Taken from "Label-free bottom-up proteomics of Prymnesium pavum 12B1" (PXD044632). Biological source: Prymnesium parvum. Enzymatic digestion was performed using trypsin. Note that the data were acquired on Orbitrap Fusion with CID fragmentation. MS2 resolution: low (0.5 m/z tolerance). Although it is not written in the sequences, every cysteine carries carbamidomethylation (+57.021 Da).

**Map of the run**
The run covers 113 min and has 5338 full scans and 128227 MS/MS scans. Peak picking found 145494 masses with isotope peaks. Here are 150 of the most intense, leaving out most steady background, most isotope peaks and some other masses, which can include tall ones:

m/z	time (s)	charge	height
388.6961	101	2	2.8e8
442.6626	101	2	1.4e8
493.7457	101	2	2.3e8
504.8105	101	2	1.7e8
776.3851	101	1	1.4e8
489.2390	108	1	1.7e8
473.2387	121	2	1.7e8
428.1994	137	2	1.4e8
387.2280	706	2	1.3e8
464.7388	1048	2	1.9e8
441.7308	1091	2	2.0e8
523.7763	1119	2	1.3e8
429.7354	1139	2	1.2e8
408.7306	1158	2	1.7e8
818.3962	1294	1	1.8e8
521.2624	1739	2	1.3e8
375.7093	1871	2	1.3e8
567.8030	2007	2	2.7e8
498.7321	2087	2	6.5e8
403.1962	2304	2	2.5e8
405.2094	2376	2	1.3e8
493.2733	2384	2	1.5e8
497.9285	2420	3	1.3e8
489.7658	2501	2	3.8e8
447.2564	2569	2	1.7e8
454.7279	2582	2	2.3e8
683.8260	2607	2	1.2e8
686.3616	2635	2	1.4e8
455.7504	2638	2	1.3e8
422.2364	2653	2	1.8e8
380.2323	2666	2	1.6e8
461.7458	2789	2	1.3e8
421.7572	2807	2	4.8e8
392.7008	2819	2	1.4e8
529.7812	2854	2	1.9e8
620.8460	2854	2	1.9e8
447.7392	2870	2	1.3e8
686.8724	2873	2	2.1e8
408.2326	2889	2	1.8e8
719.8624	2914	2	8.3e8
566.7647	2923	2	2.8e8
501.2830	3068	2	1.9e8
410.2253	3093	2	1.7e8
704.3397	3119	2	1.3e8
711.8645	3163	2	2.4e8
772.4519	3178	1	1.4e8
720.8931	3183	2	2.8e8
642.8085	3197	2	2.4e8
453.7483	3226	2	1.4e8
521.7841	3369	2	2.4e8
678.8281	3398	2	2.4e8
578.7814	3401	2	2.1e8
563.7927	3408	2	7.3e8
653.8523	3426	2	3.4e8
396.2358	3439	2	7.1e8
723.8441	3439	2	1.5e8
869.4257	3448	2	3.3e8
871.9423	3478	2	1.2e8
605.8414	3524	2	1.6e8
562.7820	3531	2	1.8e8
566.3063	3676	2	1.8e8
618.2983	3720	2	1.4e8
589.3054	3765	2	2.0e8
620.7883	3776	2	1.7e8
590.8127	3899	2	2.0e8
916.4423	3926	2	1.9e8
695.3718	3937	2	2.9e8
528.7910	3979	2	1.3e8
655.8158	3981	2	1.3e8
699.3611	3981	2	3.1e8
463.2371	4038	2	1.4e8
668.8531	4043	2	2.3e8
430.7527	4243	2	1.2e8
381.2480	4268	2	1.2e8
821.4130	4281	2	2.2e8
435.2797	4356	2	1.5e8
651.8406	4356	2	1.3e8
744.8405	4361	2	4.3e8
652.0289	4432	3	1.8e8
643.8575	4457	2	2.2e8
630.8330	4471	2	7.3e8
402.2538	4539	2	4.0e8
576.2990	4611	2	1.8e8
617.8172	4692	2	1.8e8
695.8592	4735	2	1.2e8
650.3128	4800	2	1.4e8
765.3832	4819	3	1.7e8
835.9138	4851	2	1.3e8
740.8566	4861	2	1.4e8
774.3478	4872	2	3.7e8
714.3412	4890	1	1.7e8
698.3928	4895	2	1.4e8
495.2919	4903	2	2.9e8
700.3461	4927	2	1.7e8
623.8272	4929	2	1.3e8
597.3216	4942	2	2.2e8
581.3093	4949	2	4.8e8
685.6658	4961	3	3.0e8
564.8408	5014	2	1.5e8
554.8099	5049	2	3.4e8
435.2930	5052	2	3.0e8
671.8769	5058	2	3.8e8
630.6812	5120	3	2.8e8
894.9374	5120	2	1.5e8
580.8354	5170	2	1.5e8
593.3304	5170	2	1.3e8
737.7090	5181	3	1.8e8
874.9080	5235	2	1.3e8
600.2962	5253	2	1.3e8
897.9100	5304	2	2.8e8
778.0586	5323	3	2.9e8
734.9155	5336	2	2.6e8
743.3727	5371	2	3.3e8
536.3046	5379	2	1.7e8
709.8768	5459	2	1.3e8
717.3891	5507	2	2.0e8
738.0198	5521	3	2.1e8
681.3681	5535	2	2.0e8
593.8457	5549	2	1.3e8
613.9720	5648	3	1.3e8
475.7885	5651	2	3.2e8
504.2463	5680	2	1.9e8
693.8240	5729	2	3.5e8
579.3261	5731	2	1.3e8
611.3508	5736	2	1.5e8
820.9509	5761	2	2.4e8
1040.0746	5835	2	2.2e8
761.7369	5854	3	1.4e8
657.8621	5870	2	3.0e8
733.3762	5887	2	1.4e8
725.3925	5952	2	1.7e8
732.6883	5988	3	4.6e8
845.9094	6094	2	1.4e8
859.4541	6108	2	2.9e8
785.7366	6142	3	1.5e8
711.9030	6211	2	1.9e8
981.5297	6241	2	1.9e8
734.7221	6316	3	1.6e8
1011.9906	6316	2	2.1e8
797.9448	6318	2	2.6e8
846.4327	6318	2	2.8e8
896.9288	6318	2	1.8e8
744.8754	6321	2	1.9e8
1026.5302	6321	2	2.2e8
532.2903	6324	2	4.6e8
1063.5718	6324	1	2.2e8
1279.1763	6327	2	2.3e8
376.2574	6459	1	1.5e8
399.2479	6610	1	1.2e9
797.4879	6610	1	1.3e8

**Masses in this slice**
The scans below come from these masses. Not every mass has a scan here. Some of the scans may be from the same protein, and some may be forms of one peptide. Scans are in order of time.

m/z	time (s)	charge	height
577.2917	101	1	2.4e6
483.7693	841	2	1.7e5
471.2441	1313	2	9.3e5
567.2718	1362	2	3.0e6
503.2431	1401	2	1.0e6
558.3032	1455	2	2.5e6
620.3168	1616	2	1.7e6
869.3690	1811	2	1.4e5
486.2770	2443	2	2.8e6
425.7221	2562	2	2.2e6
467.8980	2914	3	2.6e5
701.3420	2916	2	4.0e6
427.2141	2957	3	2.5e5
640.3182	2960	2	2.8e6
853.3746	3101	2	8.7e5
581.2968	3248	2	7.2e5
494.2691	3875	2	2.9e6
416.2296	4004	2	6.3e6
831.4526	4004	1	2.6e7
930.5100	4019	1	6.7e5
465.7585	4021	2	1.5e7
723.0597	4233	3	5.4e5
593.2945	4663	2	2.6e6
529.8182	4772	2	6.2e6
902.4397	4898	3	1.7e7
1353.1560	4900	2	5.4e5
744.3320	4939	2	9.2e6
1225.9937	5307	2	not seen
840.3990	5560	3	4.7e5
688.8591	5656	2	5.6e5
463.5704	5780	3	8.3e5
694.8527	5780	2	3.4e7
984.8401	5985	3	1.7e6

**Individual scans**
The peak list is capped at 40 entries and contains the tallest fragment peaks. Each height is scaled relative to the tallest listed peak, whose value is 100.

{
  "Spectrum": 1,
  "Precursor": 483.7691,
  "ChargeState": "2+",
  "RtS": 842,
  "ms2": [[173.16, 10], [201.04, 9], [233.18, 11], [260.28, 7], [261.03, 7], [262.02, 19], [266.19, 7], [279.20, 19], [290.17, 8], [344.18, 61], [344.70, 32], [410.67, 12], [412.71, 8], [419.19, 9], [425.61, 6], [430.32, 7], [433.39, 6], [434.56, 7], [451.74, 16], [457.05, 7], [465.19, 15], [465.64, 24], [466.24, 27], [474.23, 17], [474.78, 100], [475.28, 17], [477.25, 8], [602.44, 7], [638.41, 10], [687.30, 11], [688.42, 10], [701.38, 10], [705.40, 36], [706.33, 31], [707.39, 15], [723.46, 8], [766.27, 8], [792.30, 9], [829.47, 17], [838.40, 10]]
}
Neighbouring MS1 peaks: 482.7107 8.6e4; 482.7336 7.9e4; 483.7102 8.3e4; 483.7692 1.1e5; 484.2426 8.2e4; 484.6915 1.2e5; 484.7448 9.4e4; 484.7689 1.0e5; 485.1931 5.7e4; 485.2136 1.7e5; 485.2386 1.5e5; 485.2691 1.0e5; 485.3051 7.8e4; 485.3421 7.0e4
Likeliest peptide: HQVVNEIK (leaning, 65%) / HQLQAELK (doubtful, 5%)
Protein: a variant or close relative of mitogen-activated protein kinase kinase (AB1Y20_023745, A0AB34JFL1), if the peptide is right
Peaks accounted for under the best match: 474.78 = precursor-H2O++, 829.47 = y7, 701.38 = y6, 602.44 = y5, 260.28 = y2, 266.19 = b2

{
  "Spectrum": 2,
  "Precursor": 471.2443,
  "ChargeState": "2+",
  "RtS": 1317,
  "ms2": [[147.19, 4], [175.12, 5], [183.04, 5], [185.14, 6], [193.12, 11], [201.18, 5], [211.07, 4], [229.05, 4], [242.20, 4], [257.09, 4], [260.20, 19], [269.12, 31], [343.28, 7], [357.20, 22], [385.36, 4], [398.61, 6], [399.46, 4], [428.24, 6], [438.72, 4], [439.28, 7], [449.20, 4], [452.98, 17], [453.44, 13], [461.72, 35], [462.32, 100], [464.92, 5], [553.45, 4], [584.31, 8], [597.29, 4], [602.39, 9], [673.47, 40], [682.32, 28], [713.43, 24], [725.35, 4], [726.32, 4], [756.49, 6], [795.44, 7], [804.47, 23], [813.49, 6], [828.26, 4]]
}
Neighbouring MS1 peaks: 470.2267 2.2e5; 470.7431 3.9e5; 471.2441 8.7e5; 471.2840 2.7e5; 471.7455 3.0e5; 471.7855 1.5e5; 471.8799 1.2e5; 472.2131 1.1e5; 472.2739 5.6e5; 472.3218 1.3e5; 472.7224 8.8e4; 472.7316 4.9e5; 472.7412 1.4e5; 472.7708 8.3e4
Likeliest peptide: HMAVNELK (confident, 99%)
Protein: mitogen-activated protein kinase kinase (AB1Y20_023745, A0AB34JFL1)
Peaks accounted for: 462.32 = precursor-H2O++, 673.47 = y6, 269.12 = b2, 682.32 = b6, 804.47 = y7, 260.20 = y2, 602.39 = y5, 584.31 = y5-H2O, 795.44 = b7, 439.28 = b4, 242.20 = y2-H2O, 147.19 = y1

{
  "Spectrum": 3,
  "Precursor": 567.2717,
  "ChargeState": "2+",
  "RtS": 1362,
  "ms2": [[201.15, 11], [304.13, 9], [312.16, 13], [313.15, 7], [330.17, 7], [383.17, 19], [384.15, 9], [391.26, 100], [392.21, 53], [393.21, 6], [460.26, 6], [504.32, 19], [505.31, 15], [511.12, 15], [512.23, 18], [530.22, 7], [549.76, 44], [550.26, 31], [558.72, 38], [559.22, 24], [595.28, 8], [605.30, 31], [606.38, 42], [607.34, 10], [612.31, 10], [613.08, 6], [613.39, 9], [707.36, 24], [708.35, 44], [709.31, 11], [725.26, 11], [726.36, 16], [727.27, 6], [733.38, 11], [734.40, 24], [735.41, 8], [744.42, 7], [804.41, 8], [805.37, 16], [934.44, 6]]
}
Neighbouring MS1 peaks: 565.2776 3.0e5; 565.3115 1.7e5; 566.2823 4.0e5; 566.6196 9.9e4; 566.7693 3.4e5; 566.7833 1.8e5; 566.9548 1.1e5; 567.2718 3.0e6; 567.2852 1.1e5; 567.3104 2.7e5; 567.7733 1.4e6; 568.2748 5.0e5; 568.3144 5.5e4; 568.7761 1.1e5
Likeliest peptide: EAEAQTISER (confident, 99%)
Protein: Uncharacterized protein (AB1Y20_010673, A0AB34IS24)
Peaks accounted for: 391.26 = y3, 558.72 = precursor-H2O++, 605.30 = y5, 504.32 = y4, 383.17 = b4-H2O, 512.23 = b5-NH3, 726.36 = b7-NH3, 312.16 = b3-H2O, 201.15 = b2, 733.38 = y6, 612.31 = b6-H2O, 304.13 = y2, 804.41 = y7, 330.17 = b3, 727.27 = b7-NH3 isotope

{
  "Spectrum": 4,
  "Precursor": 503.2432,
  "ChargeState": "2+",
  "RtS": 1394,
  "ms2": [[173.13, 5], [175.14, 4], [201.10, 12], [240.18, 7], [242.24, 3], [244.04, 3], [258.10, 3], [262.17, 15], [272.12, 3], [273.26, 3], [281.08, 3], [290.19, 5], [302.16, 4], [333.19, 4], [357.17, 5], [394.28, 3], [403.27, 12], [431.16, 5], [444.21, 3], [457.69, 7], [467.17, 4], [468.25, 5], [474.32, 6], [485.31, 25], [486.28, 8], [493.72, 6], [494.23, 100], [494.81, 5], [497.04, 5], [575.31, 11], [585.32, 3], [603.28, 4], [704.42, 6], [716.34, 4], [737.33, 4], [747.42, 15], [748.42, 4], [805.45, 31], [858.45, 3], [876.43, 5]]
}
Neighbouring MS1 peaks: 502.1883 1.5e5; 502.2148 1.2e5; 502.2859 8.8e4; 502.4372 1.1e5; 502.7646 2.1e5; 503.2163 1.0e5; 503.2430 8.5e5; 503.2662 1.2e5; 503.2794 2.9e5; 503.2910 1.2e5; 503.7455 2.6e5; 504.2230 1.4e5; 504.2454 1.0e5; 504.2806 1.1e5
Likeliest peptide: AETETALDR (confident, 99%)
Protein: Uncharacterized protein (AB1Y20_010673, A0AB34IS24)
Peaks accounted for: 494.23 = precursor-H2O++, 805.45 = y7, 403.27 = y3, 201.10 = b2, 575.31 = y5, 704.42 = y6, 474.32 = y4, 290.19 = y2, 431.16 = b4, 173.13 = a2, 302.16 = b3, 175.14 = y1, 603.28 = b6, 716.34 = b7, 272.12 = y2-H2O, 585.32 = b6-H2O

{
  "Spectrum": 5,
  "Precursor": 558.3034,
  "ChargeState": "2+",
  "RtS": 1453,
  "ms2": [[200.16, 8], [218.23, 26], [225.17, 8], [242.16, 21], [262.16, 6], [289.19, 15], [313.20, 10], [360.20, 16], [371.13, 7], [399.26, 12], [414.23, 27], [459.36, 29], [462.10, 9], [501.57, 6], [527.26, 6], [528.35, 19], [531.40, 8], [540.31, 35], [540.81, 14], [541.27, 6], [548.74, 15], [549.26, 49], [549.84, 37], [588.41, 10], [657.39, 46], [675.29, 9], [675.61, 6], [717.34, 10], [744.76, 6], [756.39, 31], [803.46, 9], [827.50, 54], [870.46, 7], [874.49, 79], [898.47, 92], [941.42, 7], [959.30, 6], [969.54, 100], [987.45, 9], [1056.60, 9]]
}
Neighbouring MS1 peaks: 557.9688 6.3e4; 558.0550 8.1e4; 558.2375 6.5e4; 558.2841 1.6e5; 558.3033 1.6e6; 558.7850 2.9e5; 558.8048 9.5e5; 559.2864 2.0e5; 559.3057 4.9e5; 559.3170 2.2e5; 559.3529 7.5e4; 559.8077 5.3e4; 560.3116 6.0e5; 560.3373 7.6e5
Likeliest peptide: RLEEEVAAAK (confident, 99%)
Protein: Uncharacterized protein (AB1Y20_010673, A0AB34IS24)
Peaks accounted for: 969.54 = b9, 898.47 = b8, 827.50 = b7, 549.26 = precursor-H2O++, 657.39 = b5, 756.39 = b6, 459.36 = y5, 414.23 = b7++, 218.23 = y2, 242.16 = a2, 528.35 = b4, 360.20 = y4, 289.19 = y3, 399.26 = b3, 588.41 = y6, 717.34 = y7, 200.16 = y2-H2O, 371.13 = a3, 870.46 = a8

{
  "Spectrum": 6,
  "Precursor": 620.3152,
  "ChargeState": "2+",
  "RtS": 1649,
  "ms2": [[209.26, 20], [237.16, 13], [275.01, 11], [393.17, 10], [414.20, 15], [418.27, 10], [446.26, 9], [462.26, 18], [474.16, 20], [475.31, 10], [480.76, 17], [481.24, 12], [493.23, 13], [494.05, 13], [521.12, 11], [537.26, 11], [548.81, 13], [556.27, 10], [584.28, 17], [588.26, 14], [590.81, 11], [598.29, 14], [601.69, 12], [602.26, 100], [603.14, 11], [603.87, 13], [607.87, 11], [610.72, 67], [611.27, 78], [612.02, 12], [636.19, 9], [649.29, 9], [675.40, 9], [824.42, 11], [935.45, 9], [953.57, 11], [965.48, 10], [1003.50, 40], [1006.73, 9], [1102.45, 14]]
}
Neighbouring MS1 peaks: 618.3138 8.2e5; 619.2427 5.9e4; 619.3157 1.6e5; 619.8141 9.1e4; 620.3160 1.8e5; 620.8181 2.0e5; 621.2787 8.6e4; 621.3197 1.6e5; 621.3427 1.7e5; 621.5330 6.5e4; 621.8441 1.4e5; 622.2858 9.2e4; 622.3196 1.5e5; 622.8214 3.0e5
Likeliest peptide: HVEQAAADLASK (confident, 99%)
Protein: Uncharacterized protein (AB1Y20_010673, A0AB34IS24)
Peaks accounted for: 611.27 = precursor-H2O++, 1003.50 = y10, 1102.45 = y11, 237.16 = b2, 537.26 = a5, 418.27 = y4, 935.45 = b9, 636.19 = b6, 675.40 = y7

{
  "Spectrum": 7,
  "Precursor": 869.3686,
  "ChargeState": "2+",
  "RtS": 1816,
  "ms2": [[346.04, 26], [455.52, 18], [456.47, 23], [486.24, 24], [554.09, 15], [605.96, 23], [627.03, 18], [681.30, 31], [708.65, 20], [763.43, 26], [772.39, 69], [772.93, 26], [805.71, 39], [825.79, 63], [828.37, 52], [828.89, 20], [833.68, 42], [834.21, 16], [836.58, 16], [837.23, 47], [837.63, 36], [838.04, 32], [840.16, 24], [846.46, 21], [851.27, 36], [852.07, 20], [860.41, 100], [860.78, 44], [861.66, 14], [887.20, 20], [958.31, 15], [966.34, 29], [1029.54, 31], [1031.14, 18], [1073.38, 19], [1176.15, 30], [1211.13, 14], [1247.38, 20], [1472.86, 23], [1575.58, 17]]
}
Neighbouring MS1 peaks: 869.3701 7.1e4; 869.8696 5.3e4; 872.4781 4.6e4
Likeliest peptide: QM[Oxidation]SQAM[Oxidation]AADPNDEGIK (fairly confident, 90%)
Protein: Peroxin-14 (AB1Y20_010780, A0AB34ISA7)
Peaks accounted for: 860.41 = precursor-H2O++, 772.39 = y7, 805.71 = y15++, 851.27 = b8, 1029.54 = y10, 681.30 = a6, 1176.15 = y11, 966.34 = b9, 763.43 = b7-NH3, 346.04 = b3-NH3, 887.20 = y8, 1247.38 = y12, 852.07 = b8 isotope, 834.21 = b8-NH3, 958.31 = y9

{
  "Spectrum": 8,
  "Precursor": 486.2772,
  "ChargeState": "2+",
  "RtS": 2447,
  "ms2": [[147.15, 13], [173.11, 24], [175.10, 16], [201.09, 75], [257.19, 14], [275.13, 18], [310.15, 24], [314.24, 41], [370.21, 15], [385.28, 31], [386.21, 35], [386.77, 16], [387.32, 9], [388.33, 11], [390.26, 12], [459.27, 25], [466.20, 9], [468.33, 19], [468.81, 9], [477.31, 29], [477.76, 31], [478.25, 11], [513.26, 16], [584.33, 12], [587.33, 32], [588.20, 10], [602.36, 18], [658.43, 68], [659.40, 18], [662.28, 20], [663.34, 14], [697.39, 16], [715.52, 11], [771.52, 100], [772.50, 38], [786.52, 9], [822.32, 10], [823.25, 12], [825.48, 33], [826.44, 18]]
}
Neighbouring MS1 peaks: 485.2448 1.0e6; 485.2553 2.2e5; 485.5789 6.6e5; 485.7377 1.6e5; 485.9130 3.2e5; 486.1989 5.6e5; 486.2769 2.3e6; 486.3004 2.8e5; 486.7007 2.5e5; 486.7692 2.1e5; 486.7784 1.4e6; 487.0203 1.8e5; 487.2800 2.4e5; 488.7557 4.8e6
Likeliest peptide: AELAQALQK (confident, 99%)
Protein: F-actin-capping protein subunit beta (AB1Y20_017676, A0AB34JP52)
Peaks accounted for: 771.52 = y7, 201.09 = b2, 658.43 = y6, 314.24 = b3, 772.50 = y7 isotope, 386.21 = y7++, 825.48 = b8, 587.33 = y5, 385.28 = b4, 477.76 = precursor-H2O++, 459.27 = y4, 173.11 = a2, 275.13 = y2, 826.44 = b8 isotope, 659.40 = y6 isotope, 513.26 = b5, 697.39 = b7, 370.21 = y3-H2O, 257.19 = y2-H2O, 147.15 = y1, 584.33 = b6, 388.33 = y3, 588.20 = y5 isotope

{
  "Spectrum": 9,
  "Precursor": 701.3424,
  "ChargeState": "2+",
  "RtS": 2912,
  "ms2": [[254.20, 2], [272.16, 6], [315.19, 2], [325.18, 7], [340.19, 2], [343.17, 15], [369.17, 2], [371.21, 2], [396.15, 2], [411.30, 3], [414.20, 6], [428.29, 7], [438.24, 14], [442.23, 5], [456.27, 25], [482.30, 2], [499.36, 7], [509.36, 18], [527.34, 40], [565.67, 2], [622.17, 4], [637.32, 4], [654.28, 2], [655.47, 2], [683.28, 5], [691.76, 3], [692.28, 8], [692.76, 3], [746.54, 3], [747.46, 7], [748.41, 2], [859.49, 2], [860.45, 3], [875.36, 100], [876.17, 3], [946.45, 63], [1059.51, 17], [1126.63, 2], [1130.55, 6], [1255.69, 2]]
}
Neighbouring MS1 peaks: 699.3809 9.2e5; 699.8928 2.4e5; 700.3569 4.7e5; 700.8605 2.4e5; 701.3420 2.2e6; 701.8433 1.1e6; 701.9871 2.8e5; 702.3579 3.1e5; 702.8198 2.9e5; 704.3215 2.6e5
Likeliest peptide: SALALAPNDEEGSK (fairly confident, 90%)
Protein: Uncharacterized protein (AB1Y20_010673, A0AB34IS24)
Peaks accounted for: 875.36 = y8, 946.45 = y9, 527.34 = b6, 456.27 = b5, 509.36 = b6-H2O, 1059.51 = y10, 343.17 = b4, 438.24 = b5-H2O, 692.28 = precursor-H2O++, 325.18 = b4-H2O, 428.29 = a5, 499.36 = a6, 272.16 = b3, 1130.55 = y11, 876.17 = y8 isotope, 1255.69 = b13, 254.20 = b3-H2O, 315.19 = a4

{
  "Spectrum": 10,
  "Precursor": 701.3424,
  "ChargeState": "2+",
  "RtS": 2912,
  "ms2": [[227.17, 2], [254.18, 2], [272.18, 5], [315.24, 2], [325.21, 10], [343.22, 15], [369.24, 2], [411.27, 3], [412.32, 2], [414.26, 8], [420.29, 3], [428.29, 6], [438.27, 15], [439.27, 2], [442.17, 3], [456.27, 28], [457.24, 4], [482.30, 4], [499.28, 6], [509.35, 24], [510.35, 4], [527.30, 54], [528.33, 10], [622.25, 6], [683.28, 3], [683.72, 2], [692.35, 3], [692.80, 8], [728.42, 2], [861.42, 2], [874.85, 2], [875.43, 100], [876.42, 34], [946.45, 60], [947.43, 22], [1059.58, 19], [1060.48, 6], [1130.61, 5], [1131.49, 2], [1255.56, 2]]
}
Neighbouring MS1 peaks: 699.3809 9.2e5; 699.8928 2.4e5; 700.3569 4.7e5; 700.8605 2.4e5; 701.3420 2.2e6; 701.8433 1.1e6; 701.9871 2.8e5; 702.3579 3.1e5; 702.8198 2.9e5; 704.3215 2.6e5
Same precursor as scan 9 and at about the same time. The peaks in common include that scan's b4, b5, b6, b13, y8, y9, y10 and y11.
Likeliest peptide: SALALAPNDEEGSK (confident, 99%)
Protein: Uncharacterized protein (AB1Y20_010673, A0AB34IS24)
Peaks accounted for: 875.43 = y8, 946.45 = y9, 527.30 = b6, 876.42 = y8 isotope, 456.27 = b5, 509.35 = b6-H2O, 947.43 = y9 isotope, 1059.58 = y10, 438.27 = b5-H2O, 343.22 = b4, 528.33 = b6 isotope, 325.21 = b4-H2O, 428.29 = a5, 499.28 = a6, 622.25 = y12++, 1060.48 = y10 isotope, 272.18 = b3, 1130.61 = y11, 457.24 = b5 isotope, 692.35 = precursor-H2O++, 420.29 = y4, 315.24 = a4, 254.18 = b3-H2O, 1131.49 = y11 isotope, 1255.56 = b13

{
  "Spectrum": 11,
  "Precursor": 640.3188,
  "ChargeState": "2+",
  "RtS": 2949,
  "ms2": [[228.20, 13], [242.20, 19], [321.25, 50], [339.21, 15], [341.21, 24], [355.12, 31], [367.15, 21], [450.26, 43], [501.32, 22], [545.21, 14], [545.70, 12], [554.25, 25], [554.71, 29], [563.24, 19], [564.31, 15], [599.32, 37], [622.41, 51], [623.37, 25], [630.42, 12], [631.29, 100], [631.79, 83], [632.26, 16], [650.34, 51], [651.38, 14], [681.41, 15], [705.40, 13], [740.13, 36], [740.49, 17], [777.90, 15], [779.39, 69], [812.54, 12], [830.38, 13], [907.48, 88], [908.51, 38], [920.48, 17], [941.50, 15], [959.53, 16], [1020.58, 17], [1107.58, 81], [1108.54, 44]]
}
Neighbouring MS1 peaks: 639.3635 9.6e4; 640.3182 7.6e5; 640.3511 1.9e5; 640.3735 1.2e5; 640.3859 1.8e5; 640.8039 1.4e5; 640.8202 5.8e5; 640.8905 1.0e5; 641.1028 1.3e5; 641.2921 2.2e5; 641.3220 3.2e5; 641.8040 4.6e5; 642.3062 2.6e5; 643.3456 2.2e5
Likeliest peptide: TASLQESLESSK (confident, 99%)
Protein: Uncharacterized protein (AB1Y20_010673, A0AB34IS24)
Peaks accounted for: 631.29 = precursor-H2O++, 907.48 = y8, 1107.58 = y10, 779.39 = y7, 650.34 = y6, 321.25 = y3, 1108.54 = y10 isotope, 450.26 = y4, 908.51 = y8 isotope, 554.25 = y10++, 501.32 = b5, 242.20 = b3-H2O, 563.24 = y5, 1020.58 = y9, 959.53 = b9, 941.50 = b9-H2O, 651.38 = y6 isotope, 830.38 = b8, 630.42 = b6, 812.54 = b8-H2O

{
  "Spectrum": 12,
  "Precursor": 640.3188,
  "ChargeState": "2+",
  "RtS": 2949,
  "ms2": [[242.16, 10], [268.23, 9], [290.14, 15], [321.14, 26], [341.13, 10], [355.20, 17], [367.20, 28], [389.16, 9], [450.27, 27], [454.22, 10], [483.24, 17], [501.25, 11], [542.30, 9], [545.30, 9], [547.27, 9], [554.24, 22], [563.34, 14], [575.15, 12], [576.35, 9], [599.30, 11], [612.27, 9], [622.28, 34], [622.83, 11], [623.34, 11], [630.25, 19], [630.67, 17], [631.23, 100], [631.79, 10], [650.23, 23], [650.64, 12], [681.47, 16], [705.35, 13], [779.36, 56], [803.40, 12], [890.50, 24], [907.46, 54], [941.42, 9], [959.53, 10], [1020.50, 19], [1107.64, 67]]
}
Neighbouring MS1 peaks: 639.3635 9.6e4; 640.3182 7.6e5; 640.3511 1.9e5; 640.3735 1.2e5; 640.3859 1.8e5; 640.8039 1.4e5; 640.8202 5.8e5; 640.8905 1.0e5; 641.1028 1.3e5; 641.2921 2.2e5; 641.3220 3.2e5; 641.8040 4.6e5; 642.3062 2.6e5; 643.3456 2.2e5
The same precursor as scan 11 and at about the same time. Shared peaks include scan 11's y4, y5, y6, y7, y8, y9, y10 and y10++.
Likeliest peptide: TASLQESLESSK (confident, 99%)
Protein: Uncharacterized protein (AB1Y20_010673, A0AB34IS24)
Peaks accounted for: 631.23 = precursor-H2O++, 1107.64 = y10, 779.36 = y7, 907.46 = y8, 450.27 = y4, 321.14 = y3, 890.50 = y8-NH3, 650.23 = y6, 554.24 = y10++, 630.25 = b6, 1020.50 = y9, 483.24 = b5-H2O, 355.20 = b4-H2O, 563.34 = y5, 501.25 = b5, 454.22 = y8++, 959.53 = b9, 242.16 = b3-H2O, 612.27 = b6-H2O, 941.42 = b9-H2O, 545.30 = y5-H2O or y10-H2O++

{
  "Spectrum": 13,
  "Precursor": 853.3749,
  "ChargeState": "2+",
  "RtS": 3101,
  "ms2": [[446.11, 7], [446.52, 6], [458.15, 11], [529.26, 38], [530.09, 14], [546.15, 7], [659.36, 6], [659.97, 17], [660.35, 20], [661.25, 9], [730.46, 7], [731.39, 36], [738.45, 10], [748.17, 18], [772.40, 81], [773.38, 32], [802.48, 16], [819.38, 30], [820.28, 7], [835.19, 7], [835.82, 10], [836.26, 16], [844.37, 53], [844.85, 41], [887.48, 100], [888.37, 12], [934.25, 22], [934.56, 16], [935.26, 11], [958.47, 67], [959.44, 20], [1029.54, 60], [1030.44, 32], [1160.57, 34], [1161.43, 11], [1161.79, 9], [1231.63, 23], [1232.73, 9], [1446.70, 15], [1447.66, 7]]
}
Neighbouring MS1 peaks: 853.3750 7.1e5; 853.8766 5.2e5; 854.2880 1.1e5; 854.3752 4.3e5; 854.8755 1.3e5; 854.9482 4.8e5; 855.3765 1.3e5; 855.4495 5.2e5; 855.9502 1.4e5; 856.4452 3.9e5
Relative to scan 7, the neutral mass is about 31.99 Da lighter. Shared peaks include that scan's y7, y8, y9 and y10. Shifted by that mass: that scan's b8 to 819.38, b9 to 934.56.
Likeliest peptide: QMSQAMAADPNDEGIK (confident, 99%)
Protein: Peroxin-14 (AB1Y20_010780, A0AB34ISA7)
Peaks accounted for: 887.48 = y8, 772.40 = y7, 958.47 = y9, 1029.54 = y10, 844.37 = precursor-H2O++, 529.26 = b5-NH3, 731.39 = b7-NH3, 1160.57 = y11, 773.38 = y7 isotope, 1030.44 = y10 isotope, 819.38 = b8, 1231.63 = y12, 660.35 = b6-NH3, 959.44 = y9 isotope, 748.17 = b7, 934.56 = b9, 1446.70 = y14, 530.09 = b5-NH3 isotope, 888.37 = y8 isotope, 458.15 = b4-NH3, 1161.43 = y11 isotope, 1232.73 = y12 isotope, 661.25 = b6-NH3 isotope, 730.46 = b7-H2O, 1447.66 = y14 isotope, 820.28 = b8 isotope, 446.11 = y4, 546.15 = b5, 659.36 = b6-H2O

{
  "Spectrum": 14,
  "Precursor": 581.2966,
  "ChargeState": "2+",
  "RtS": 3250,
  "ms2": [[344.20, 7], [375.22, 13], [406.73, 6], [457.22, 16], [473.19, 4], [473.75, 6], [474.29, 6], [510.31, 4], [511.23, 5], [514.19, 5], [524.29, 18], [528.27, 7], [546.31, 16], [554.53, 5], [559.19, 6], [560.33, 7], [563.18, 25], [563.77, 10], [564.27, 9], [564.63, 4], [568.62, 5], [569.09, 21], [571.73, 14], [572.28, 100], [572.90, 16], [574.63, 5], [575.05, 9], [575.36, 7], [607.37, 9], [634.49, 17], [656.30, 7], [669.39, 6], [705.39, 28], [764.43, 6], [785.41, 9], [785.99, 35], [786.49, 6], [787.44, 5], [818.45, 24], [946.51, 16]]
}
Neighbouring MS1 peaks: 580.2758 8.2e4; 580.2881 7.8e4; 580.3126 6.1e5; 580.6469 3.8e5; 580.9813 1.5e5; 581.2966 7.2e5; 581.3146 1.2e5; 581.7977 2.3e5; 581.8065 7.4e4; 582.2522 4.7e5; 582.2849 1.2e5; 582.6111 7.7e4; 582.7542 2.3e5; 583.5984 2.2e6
Likeliest peptide: NTQLACVDIK (confident, 99%)
Protein: Glycosyltransferase family 92 protein (AB1Y20_001939, A0AB34J7M9)
Peaks accounted for: 572.28 = precursor-H2O++, 705.39 = y6, 818.45 = y7, 524.29 = y9++, 634.49 = y5, 946.51 = y8, 457.22 = b4, 375.22 = y3, 344.20 = b3, 528.27 = b5, 473.75 = y8++, 474.29 = y4, 511.23 = b5-NH3, 510.31 = b5-H2O

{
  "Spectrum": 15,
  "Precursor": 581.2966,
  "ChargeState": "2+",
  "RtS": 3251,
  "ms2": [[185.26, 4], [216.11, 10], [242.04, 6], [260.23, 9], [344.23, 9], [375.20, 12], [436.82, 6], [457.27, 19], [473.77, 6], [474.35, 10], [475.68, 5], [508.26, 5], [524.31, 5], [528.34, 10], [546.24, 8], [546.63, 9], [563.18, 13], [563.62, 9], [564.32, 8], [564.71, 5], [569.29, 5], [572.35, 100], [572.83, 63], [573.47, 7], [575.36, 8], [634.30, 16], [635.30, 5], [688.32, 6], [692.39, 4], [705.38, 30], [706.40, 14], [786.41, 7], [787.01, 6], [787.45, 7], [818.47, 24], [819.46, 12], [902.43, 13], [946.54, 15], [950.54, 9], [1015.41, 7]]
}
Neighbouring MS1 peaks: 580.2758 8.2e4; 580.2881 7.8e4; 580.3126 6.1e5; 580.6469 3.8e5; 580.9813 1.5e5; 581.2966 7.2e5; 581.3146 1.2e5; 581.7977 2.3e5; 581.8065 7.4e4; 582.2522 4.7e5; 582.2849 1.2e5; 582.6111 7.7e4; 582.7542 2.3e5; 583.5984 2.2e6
The same precursor as scan 14 and at about the same time. The peaks in common include scan 14's y3, y4, y5, y6, y7, y8, y8++ and y9++.
Likeliest peptide: NTQLACVDIK (confident, 99%)
Protein: Glycosyltransferase family 92 protein (AB1Y20_001939, A0AB34J7M9)
Peaks accounted for: 572.35 = precursor-H2O++, 705.38 = y6, 818.47 = y7, 457.27 = b4, 634.30 = y5, 946.54 = y8, 706.40 = y6 isotope, 902.43 = b8, 375.20 = y3, 819.46 = y7 isotope, 528.34 = b5, 474.35 = y4, 216.11 = b2, 260.23 = y2, 344.23 = b3, 787.45 = b7, 1015.41 = b9, 473.77 = y8++, 524.31 = y9++, 635.30 = y5 isotope

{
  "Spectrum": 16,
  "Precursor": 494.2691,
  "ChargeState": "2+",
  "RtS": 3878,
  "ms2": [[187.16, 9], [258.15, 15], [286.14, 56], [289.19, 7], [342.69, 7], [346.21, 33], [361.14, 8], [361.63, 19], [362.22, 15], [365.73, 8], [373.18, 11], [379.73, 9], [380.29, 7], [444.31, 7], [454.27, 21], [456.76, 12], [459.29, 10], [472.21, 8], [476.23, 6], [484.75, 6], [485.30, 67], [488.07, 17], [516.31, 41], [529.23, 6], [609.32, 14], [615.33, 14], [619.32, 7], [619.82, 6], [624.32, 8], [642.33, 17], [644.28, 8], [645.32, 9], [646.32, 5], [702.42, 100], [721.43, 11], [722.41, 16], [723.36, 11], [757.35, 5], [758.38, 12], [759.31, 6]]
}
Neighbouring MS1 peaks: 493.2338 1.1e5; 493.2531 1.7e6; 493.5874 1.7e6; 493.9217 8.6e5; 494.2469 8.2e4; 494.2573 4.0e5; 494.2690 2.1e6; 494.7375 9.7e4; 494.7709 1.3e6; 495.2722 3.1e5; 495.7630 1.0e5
Likeliest peptide: VWSVGIGGRG (confident, 99%)
Protein: Guanine nucleotide-binding protein subunit beta-like protein (AB1Y20_019284, A0AB34JS27)
Peaks accounted for: 702.42 = y8, 485.30 = precursor-H2O++, 286.14 = b2, 516.31 = y6, 346.21 = y4, 454.27 = b4-H2O, 642.33 = b6, 258.15 = a2, 615.33 = y7, 456.76 = b9++, 373.18 = b3, 459.29 = y5, 472.21 = b4, 624.32 = b6-H2O, 289.19 = y3, 342.69 = y8-H2O++, 444.31 = a4, 529.23 = b5

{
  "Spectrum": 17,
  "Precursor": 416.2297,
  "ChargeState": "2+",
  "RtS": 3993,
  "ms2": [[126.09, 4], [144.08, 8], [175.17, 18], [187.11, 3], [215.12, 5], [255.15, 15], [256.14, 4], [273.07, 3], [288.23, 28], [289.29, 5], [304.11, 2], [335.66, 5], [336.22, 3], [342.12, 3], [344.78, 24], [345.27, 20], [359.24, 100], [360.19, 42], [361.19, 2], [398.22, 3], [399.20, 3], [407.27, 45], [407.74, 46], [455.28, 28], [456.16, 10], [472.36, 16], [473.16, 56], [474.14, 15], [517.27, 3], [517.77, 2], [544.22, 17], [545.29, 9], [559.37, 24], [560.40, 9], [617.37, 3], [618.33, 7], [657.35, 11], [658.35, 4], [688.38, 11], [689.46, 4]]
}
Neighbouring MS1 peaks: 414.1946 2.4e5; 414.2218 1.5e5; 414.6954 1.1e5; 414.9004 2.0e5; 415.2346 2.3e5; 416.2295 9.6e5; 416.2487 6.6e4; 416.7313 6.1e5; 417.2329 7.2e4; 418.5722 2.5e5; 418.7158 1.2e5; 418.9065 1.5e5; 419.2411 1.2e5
Likeliest peptide: [Acetyl]-TESLALR (confident, 99%)
Protein: Guanine nucleotide-binding protein subunit beta-like protein (AB1Y20_019284, A0AB34JS27)
Peaks accounted for: 359.24 = y3, 473.16 = b4, 407.27 = precursor-H2O++, 455.28 = y4-NH3 or b4-H2O, 288.23 = y2, 559.37 = y5, 344.78 = y6++, 175.17 = y1, 544.22 = b5, 472.36 = y4, 474.14 = b4 isotope, 255.15 = b2-H2O, 657.35 = b6, 688.38 = y6, 560.40 = y5 isotope, 144.08 = b1, 689.46 = y6 isotope, 658.35 = b6 isotope, 342.12 = b3-H2O, 273.07 = b2

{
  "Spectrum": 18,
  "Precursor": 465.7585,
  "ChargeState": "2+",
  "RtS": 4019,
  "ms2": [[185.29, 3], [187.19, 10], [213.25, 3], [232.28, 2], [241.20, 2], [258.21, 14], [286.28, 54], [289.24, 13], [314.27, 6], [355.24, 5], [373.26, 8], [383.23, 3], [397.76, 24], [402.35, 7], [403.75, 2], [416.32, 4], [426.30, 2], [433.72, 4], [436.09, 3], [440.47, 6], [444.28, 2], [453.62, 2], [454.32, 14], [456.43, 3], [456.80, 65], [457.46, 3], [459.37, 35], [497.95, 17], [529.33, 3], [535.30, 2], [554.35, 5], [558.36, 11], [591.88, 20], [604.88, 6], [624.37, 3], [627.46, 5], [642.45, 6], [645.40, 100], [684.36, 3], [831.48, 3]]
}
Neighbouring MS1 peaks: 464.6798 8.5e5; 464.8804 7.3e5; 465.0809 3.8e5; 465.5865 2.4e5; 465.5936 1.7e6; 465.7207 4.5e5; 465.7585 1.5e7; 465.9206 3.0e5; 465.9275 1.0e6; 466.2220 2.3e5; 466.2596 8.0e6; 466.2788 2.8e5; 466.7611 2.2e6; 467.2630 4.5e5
Relative to scan 16, the neutral mass is about 57.02 Da lighter. Recurring here: scan 16's b2, b3, b5 and b6. Shifted by that mass: that scan's y3 to 232.28 (y2 here), y4 to 289.24 (y3 here), y5 to 402.35 (y4 here), y6 to 459.37 (y5 here), y7 to 558.36 (y6 here).
Likeliest peptide: VWSVGIGGR (confident, 99%)
Protein: Guanine nucleotide-binding protein subunit beta-like protein (AB1Y20_019284, A0AB34JS27)
Peaks accounted for: 645.40 = y7, 456.80 = precursor-H2O++, 286.28 = b2, 459.37 = y5, 454.32 = b4-H2O, 258.21 = a2, 289.24 = y3, 558.36 = y6, 373.26 = b3, 402.35 = y4, 642.45 = b6, 355.24 = b3-H2O, 627.46 = y7-H2O, 416.32 = y8++, 831.48 = y8, 624.37 = b6-H2O, 529.33 = b5, 232.28 = y2

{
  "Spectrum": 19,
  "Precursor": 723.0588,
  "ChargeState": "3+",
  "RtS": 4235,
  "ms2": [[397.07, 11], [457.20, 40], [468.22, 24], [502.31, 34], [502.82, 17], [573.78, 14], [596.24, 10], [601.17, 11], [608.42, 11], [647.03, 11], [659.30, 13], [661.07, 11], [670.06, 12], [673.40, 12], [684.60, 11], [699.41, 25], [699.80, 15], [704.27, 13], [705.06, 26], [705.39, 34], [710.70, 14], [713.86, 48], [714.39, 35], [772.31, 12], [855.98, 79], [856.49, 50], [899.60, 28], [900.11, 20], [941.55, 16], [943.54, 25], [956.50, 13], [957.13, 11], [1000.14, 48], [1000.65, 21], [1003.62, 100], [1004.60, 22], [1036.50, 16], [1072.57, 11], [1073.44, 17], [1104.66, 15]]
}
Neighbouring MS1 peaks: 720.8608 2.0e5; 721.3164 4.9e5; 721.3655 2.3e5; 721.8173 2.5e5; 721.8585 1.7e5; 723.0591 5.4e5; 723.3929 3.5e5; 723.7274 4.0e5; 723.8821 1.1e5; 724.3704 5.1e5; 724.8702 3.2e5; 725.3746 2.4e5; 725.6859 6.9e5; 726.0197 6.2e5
Likeliest peptide: APSNSPAPAAATKPPVYSSLLK (fairly confident, 90%)
Protein: Prenyltransferase (AB1Y20_017519, A0AB34JP90)
Peaks accounted for: 1003.62 = y9, 855.98 = y17++, 1000.14 = y20++, 457.20 = b5, 705.39 = b8-NH3, 502.31 = y9++, 899.60 = y18++, 468.22 = b11++, 1004.60 = y9 isotope, 1036.50 = b12, 573.78 = b13-H2O++, 704.27 = b8-H2O, 956.50 = y19++, 772.31 = y15++

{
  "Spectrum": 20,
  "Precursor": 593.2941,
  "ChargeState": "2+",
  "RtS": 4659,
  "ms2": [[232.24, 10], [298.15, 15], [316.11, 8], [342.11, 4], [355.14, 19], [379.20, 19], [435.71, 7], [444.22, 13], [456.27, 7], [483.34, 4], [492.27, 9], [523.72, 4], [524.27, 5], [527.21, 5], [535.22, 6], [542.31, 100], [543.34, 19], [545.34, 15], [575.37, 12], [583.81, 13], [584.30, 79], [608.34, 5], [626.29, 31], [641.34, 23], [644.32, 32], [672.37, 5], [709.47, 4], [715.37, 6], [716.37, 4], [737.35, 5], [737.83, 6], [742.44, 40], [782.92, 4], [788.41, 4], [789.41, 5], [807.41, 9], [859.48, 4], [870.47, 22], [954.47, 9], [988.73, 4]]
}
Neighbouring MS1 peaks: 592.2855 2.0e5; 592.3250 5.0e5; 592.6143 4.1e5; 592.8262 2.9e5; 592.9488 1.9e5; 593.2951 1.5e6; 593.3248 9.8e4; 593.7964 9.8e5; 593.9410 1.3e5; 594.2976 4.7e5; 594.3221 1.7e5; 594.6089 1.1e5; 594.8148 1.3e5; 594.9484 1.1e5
Likeliest peptide: DSLQTVYFGR (confident, 99%)
Protein: F-actin-capping protein subunit beta (AB1Y20_017676, A0AB34JP52)
Peaks accounted for: 542.31 = y4, 584.30 = precursor-H2O++, 742.44 = y6, 644.32 = b6, 626.29 = b6-H2O, 641.34 = y5, 870.47 = y7, 543.34 = y4 isotope, 379.20 = y3, 298.15 = b3-H2O, 545.34 = b5, 444.22 = b4, 232.24 = y2, 492.27 = y8++, 807.41 = b7, 954.47 = b8, 316.11 = b3, 435.71 = y7++, 527.21 = b5-H2O, 789.41 = b7-H2O, 524.27 = y4-H2O, 483.34 = y8-H2O++

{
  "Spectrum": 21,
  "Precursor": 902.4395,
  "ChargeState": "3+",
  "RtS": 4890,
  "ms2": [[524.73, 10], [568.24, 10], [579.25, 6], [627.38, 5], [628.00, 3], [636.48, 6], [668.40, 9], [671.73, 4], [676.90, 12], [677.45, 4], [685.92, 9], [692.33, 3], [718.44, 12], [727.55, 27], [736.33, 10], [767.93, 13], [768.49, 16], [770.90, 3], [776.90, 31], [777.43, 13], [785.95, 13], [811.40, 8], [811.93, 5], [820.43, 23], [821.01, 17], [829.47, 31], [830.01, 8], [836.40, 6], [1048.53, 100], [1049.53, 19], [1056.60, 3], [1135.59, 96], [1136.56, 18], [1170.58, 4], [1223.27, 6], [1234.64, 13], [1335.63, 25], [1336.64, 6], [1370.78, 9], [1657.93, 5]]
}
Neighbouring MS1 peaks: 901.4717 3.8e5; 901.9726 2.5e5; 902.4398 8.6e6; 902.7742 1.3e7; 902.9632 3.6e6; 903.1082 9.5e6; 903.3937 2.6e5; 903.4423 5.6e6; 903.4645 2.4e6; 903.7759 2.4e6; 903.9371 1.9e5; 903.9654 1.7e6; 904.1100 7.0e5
Likeliest peptide: TNLVGHTGYLNTVTVSPDGSLCASGGK (fairly confident, 90%)
Protein: Guanine nucleotide-binding protein subunit beta-like protein (AB1Y20_019284, A0AB34JS27)
Peaks accounted for: 1048.53 = y11, 1135.59 = y12, 776.90 = b15-H2O++, 829.47 = b16++, 727.55 = b14-H2O++, 1335.63 = y14, 820.43 = b16-H2O++, 1049.53 = y11 isotope, 1136.56 = y12 isotope, 768.49 = y16++, 785.95 = b15++, 1234.64 = y13, 676.90 = b13-H2O++, 568.24 = y12++, 524.73 = y11++, 736.33 = b14++, 685.92 = b13++, 1370.78 = b13, 668.40 = y14++, 1336.64 = y14 isotope, 1223.27 = b24++, 579.25 = y6, 836.40 = y9, 636.48 = b12++, 1657.93 = b16, 692.33 = y7, 1056.60 = b10

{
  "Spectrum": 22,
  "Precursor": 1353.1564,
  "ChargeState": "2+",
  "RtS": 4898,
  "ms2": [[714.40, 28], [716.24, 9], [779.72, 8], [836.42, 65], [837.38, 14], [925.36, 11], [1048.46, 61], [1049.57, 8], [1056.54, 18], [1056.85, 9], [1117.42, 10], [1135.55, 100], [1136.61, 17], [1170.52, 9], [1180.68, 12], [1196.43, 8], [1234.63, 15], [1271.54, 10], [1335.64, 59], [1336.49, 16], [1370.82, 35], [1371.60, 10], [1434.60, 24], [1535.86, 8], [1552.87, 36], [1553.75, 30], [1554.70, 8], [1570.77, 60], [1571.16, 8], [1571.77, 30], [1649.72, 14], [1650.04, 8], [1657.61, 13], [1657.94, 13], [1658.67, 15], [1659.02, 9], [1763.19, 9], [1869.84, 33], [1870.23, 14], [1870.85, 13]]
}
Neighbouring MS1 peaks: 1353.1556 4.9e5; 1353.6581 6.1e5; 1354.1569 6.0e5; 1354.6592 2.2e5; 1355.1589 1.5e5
The same neutral mass as scan 21, at another charge and at about the same time. Recurring here: that scan's b10, b13, b16, y9, y11, y12, y13 and y14.
Likeliest peptide: TNLVGHTGYLNTVTVSPDGSLCASGGK (fairly confident, 90%)
Protein: Guanine nucleotide-binding protein subunit beta-like protein (AB1Y20_019284, A0AB34JS27)
Peaks accounted for: 1135.55 = y12, 836.42 = y9, 1048.46 = y11, 1570.77 = b15, 1335.64 = y14, 1552.87 = b15-H2O, 1370.82 = b13, 1869.84 = b18, 1553.75 = b15-H2O isotope, 1434.60 = y15, 1056.54 = b10, 1136.61 = y12 isotope, 1336.49 = y14 isotope, 1234.63 = y13, 837.38 = y9 isotope, 1649.72 = y17, 1657.94 = b16, 925.36 = b9-H2O, 1117.42 = y12-H2O, 1271.54 = b12, 1170.52 = b11, 1535.86 = y16, 1049.57 = y11 isotope

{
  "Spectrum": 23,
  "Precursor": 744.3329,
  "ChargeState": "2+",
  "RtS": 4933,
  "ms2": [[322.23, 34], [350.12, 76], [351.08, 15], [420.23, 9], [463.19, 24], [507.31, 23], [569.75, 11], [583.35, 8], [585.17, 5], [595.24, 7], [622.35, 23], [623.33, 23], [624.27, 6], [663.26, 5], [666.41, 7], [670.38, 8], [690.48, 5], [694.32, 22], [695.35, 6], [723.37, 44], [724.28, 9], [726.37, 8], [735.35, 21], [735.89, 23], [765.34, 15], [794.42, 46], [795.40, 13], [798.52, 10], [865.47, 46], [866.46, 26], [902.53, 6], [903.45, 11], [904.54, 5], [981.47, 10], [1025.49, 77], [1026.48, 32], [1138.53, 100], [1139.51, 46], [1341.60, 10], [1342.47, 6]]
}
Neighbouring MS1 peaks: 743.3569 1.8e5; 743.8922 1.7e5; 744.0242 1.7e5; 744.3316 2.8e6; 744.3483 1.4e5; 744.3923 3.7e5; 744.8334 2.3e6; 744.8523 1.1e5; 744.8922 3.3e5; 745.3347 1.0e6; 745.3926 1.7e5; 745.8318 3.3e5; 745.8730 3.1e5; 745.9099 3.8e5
Likeliest peptide: YWLCAATDSCIK (confident, 99%)
Protein: Guanine nucleotide-binding protein subunit beta-like protein (AB1Y20_019284, A0AB34JS27)
Peaks accounted for: 1138.53 = y10, 1025.49 = y9, 350.12 = b2, 794.42 = y7, 865.47 = y8, 1139.51 = y10 isotope, 723.37 = y6, 322.23 = a2, 1026.48 = y9 isotope, 866.46 = b7, 463.19 = b3, 622.35 = y5, 507.31 = y4, 623.33 = b4, 694.32 = b5, 735.35 = precursor-H2O++, 765.34 = b6, 351.08 = b2 isotope, 795.40 = y7 isotope, 569.75 = y10++, 1341.60 = b11, 981.47 = b8, 724.28 = y6 isotope, 420.23 = y3, 595.24 = a4, 666.41 = a5, 624.27 = b4 isotope, 1342.47 = b11 isotope, 695.35 = b5 isotope

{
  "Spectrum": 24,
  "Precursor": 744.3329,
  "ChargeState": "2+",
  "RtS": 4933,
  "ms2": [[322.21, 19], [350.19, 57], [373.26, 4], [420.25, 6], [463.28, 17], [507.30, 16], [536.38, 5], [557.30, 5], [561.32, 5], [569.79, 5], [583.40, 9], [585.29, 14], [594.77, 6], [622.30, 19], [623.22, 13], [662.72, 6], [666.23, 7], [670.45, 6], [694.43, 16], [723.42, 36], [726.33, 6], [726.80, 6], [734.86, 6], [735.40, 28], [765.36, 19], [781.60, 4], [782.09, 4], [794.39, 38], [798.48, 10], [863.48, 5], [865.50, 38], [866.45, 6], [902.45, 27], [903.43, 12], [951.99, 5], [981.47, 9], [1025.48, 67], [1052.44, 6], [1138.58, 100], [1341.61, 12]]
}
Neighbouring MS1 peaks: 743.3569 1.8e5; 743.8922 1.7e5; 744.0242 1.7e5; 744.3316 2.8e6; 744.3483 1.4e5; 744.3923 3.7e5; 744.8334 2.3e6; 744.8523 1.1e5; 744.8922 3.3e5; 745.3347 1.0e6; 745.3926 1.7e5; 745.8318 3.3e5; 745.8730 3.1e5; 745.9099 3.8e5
The same precursor as scan 23 and at about the same time. Recurring here: that scan's y4, y5, y6, y7, y8, y9, y10 and y10++.
Likeliest peptide: YWLCAATDSCIK (confident, 99%)
Protein: Guanine nucleotide-binding protein subunit beta-like protein (AB1Y20_019284, A0AB34JS27)
Peaks accounted for: 1138.58 = y10, 1025.48 = y9, 350.19 = b2, 865.50 = y8, 794.39 = y7, 723.42 = y6, 735.40 = precursor-H2O++, 322.21 = a2, 622.30 = y5, 765.36 = b6, 463.28 = b3, 694.43 = b5, 507.30 = y4, 1341.61 = b11, 981.47 = b8, 666.23 = a5, 866.45 = b7, 420.25 = y3, 569.79 = y10++

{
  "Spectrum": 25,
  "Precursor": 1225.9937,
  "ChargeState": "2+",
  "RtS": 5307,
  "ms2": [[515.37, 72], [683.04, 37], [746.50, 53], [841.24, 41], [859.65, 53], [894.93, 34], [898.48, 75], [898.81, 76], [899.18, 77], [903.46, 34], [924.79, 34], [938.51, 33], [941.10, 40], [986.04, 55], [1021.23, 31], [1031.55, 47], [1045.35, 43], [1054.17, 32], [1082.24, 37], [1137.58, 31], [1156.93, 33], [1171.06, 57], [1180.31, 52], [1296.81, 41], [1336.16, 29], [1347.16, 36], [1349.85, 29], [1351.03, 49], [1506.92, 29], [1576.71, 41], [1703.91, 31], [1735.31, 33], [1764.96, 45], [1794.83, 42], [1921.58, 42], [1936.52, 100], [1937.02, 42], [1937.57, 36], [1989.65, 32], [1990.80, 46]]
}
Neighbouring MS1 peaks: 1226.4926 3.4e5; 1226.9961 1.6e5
Likeliest peptide: MALTLDDDDDDDAGENMVAPDGR (fairly confident, 90%)
Protein: mitogen-activated protein kinase kinase (AB1Y20_023745, A0AB34JFL1)
Peaks accounted for: 515.37 = y5, 859.65 = y8, 1045.35 = y10, 1921.58 = y18, 1576.71 = y15

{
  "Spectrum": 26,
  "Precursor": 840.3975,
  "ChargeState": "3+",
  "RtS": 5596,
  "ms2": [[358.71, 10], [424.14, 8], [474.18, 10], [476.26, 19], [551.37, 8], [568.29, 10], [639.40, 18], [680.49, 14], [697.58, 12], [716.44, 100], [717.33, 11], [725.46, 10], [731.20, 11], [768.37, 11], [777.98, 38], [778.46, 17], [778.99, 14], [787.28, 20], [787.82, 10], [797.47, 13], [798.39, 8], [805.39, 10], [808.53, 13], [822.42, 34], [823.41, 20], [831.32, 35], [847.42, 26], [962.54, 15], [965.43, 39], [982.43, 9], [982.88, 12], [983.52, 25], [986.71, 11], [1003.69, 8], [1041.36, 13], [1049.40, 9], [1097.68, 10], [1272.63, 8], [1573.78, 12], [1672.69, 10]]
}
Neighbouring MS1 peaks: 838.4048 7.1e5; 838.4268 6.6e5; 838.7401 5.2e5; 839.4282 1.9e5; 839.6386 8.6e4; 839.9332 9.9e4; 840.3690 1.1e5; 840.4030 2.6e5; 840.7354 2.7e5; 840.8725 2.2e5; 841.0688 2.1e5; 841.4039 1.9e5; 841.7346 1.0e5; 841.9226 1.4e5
Likeliest peptide: SPWTNTYDPPIEDGVMPPPHLR (fairly confident, 90%)
Protein: F-actin-capping protein subunit beta (AB1Y20_017676, A0AB34JP52)
Peaks accounted for: 716.44 = y6, 965.43 = b8, 777.98 = y14++, 822.42 = a7, 847.42 = y7, 787.28 = b14++, 1573.78 = b14, 717.33 = y6 isotope, 1672.69 = b15, 568.29 = b5-H2O, 358.71 = y6++, 1272.63 = b11, 1003.69 = y9

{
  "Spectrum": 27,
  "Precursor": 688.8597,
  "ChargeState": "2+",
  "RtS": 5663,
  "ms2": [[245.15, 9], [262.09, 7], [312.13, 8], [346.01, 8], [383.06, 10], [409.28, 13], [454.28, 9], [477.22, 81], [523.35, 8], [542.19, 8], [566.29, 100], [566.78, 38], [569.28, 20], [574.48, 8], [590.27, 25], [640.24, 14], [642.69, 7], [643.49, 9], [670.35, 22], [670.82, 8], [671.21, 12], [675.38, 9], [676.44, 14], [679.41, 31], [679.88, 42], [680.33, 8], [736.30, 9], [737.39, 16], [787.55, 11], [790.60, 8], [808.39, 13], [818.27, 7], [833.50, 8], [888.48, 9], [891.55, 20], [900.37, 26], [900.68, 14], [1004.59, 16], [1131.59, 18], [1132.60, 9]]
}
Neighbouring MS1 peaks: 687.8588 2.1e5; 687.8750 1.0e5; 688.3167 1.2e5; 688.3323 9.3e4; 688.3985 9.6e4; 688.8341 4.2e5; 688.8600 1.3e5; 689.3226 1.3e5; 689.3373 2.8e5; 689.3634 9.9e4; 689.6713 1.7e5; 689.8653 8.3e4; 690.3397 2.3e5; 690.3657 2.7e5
Likeliest peptide: EAATLTSLLCAAR (confident, 99%)
Protein: RNA helicase (AB1Y20_007081, A0AB34J0W1)
Peaks accounted for: 477.22 = y4, 679.88 = precursor-H2O++, 900.37 = b9, 590.27 = y5, 891.55 = y8, 569.28 = b6-H2O, 1131.59 = b11, 1004.59 = y9, 787.55 = b8, 1132.60 = b11 isotope, 790.60 = y7

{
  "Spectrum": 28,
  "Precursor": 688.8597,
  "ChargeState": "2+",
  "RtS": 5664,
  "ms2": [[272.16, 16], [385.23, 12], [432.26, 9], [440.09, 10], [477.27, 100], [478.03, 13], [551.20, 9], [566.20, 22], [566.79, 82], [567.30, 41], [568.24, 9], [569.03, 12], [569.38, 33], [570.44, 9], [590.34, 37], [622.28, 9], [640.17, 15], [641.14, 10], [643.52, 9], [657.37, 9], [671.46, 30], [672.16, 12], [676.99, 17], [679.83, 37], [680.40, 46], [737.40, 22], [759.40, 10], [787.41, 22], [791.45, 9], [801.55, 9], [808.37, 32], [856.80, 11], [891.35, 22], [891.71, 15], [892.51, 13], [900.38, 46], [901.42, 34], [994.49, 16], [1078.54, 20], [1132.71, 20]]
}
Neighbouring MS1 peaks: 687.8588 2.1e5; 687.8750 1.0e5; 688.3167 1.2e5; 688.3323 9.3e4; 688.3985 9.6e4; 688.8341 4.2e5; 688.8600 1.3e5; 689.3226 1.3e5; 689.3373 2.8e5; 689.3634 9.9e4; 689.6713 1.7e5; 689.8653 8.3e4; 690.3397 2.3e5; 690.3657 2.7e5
Same precursor as scan 27 and at about the same time. Recurring here: scan 27's b8, y4 and y5.
Likeliest peptide: EAATLTSLLCAAR (fairly confident, 90%)
Protein: RNA helicase (AB1Y20_007081, A0AB34J0W1)
Peaks accounted for: 477.27 = y4, 679.83 = precursor-H2O++, 590.34 = y5, 569.38 = b6-H2O, 787.41 = b8, 272.16 = b3, 570.44 = b6-H2O isotope

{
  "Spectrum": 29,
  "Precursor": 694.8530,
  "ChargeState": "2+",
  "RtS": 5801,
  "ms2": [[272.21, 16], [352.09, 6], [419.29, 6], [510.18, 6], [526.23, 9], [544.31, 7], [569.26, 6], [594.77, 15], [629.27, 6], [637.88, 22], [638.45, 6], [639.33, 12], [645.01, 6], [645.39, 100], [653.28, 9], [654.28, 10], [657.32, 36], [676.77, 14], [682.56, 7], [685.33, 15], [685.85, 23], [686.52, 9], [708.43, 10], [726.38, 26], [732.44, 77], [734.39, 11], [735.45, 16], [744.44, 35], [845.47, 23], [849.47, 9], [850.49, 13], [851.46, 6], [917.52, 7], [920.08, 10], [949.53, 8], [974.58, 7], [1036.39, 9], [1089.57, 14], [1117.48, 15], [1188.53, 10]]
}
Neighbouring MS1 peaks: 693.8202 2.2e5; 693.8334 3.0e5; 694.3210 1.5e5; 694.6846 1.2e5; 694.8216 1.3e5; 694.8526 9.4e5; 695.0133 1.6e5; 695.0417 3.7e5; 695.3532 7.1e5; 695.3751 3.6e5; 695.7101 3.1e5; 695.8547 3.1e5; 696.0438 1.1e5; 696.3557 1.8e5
Likeliest peptide: SIVDELSPEFPR (confident, 99%)
Protein: Guanine nucleotide-binding protein subunit beta-like protein (AB1Y20_019284, A0AB34JS27)
Peaks accounted for: 645.39 = y5, 732.44 = y6, 657.32 = b6, 744.44 = b7, 726.38 = b7-H2O, 685.85 = precursor-H2O++, 845.47 = y7, 272.21 = y2 or a3, 594.77 = y10++, 1117.48 = b10, 1089.57 = y9, 639.33 = b6-H2O, 1188.53 = y10, 526.23 = b5-H2O, 544.31 = b5, 974.58 = y8, 419.29 = y3

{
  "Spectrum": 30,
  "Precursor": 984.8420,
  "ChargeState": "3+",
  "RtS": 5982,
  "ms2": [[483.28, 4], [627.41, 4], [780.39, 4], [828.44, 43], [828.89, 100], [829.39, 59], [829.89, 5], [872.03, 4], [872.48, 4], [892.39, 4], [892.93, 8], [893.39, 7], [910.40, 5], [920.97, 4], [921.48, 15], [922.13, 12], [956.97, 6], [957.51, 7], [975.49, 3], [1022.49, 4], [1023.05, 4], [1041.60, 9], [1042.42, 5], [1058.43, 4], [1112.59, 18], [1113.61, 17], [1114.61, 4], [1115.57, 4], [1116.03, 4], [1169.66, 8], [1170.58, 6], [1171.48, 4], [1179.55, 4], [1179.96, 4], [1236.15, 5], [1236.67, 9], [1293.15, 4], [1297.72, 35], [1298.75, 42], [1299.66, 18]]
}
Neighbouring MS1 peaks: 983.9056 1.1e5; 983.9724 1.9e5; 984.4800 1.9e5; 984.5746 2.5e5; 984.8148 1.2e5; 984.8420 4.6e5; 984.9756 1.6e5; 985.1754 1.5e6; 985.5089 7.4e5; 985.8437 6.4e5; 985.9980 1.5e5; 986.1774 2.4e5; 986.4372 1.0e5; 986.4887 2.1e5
Likeliest peptide: AAVQILQDAMAGKPPPNYLQNVQEQTK (fairly confident, 90%)
Protein: Peroxin-14 (AB1Y20_010780, A0AB34ISA7)
Peaks accounted for: 828.89 = y14++, 829.39 = y7-NH3, 1297.72 = b13, 1112.59 = b11, 921.48 = y16++, 1041.60 = b10, 892.93 = y15++, 1169.66 = b12, 957.51 = y8-NH3, 1170.58 = b12 isotope, 910.40 = b9, 1042.42 = b10 isotope, 483.28 = b5

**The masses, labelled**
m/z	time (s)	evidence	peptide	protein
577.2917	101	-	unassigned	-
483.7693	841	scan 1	HQVVNEIK (uncertain)	a variant or close relative of mitogen-activated protein kinase kinase (A0AB34JFL1), if the peptide is right
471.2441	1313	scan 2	HMAVNELK	mitogen-activated protein kinase kinase (A0AB34JFL1)
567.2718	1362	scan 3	EAEAQTISER	Uncharacterized protein (A0AB34IS24)
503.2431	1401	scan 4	AETETALDR	Uncharacterized protein (A0AB34IS24)
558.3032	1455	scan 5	RLEEEVAAAK	Uncharacterized protein (A0AB34IS24)
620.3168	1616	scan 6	HVEQAAADLASK	Uncharacterized protein (A0AB34IS24)
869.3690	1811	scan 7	QM[Oxidation]SQAM[Oxidation]AADPNDEGIK	Peroxin-14 (A0AB34ISA7)
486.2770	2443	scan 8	AELAQALQK	F-actin-capping protein subunit beta (A0AB34JP52)
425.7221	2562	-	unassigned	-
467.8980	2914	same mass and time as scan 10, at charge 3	SALALAPNDEEGSK	Uncharacterized protein (A0AB34IS24)
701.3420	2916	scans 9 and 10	SALALAPNDEEGSK	Uncharacterized protein (A0AB34IS24)
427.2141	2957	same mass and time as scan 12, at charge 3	TASLQESLESSK	Uncharacterized protein (A0AB34IS24)
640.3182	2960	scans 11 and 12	TASLQESLESSK	Uncharacterized protein (A0AB34IS24)
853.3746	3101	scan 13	QMSQAMAADPNDEGIK	Peroxin-14 (A0AB34ISA7)
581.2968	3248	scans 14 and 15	NTQLACVDIK	Glycosyltransferase family 92 protein (A0AB34J7M9)
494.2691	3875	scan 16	VWSVGIGGRG	Guanine nucleotide-binding protein subunit beta-like protein (A0AB34JS27)
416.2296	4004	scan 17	[Acetyl]-TESLALR	Guanine nucleotide-binding protein subunit beta-like protein (A0AB34JS27)
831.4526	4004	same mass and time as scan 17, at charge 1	[Acetyl]-TESLALR	Guanine nucleotide-binding protein subunit beta-like protein (A0AB34JS27)
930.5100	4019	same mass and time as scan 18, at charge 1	VWSVGIGGR	Guanine nucleotide-binding protein subunit beta-like protein (A0AB34JS27)
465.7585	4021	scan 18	VWSVGIGGR	Guanine nucleotide-binding protein subunit beta-like protein (A0AB34JS27)
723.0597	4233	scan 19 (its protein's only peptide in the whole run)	APSNSPAPAAATKPPVYSSLLK	Prenyltransferase (A0AB34JP90) (rests on one peptide)
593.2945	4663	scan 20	DSLQTVYFGR	F-actin-capping protein subunit beta (A0AB34JP52)
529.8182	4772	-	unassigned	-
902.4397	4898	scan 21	TNLVGHTGYLNTVTVSPDGSLCASGGK	Guanine nucleotide-binding protein subunit beta-like protein (A0AB34JS27)
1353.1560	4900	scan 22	TNLVGHTGYLNTVTVSPDGSLCASGGK	Guanine nucleotide-binding protein subunit beta-like protein (A0AB34JS27)
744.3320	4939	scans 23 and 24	YWLCAATDSCIK	Guanine nucleotide-binding protein subunit beta-like protein (A0AB34JS27)
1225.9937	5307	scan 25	MALTLDDDDDDDAGENMVAPDGR	mitogen-activated protein kinase kinase (A0AB34JFL1)
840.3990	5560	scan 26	SPWTNTYDPPIEDGVMPPPHLR	F-actin-capping protein subunit beta (A0AB34JP52)
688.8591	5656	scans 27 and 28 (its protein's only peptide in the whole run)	EAATLTSLLCAAR	RNA helicase (A0AB34J0W1) (rests on one peptide)
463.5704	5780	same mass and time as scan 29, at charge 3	SIVDELSPEFPR	Guanine nucleotide-binding protein subunit beta-like protein (A0AB34JS27)
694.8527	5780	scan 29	SIVDELSPEFPR	Guanine nucleotide-binding protein subunit beta-like protein (A0AB34JS27)
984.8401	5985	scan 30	AAVQILQDAMAGKPPPNYLQNVQEQTK	Peroxin-14 (A0AB34ISA7)

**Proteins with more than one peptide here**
- Scans 2 and 25: 2 peptides of mitogen-activated protein kinase kinase (AB1Y20_023745, A0AB34JFL1). These scans cover residues 8-30 and 121-128 of its 347 residues. Scan 1 may belong here too.
- Scans 3, 4, 5, 6, 9, 10, 11 and 12: 6 peptides of Uncharacterized protein (AB1Y20_010673, A0AB34IS24). These scans cover residues 163-174, 177-186, 193-202, 204-215, 274-282 and 327-340 of its 390 residues.
- Scans 7, 13 and 30: 2 peptides of Peroxin-14 (AB1Y20_010780, A0AB34ISA7). These scans cover residues 121-163 of its 175 residues.
- Scans 8, 20 and 26: 3 peptides of F-actin-capping protein subunit beta (AB1Y20_017676, A0AB34JP52). These scans cover residues 74-95, 235-244 and 265-273 of its 277 residues.
- Scans 16, 17, 18, 21, 22, 23, 24 and 29: 6 peptides of Guanine nucleotide-binding protein subunit beta-like protein (AB1Y20_019284, A0AB34JS27). These scans cover residues 2-8, 185-211, 245-256, 264-275 and 308-317 of its 317 residues.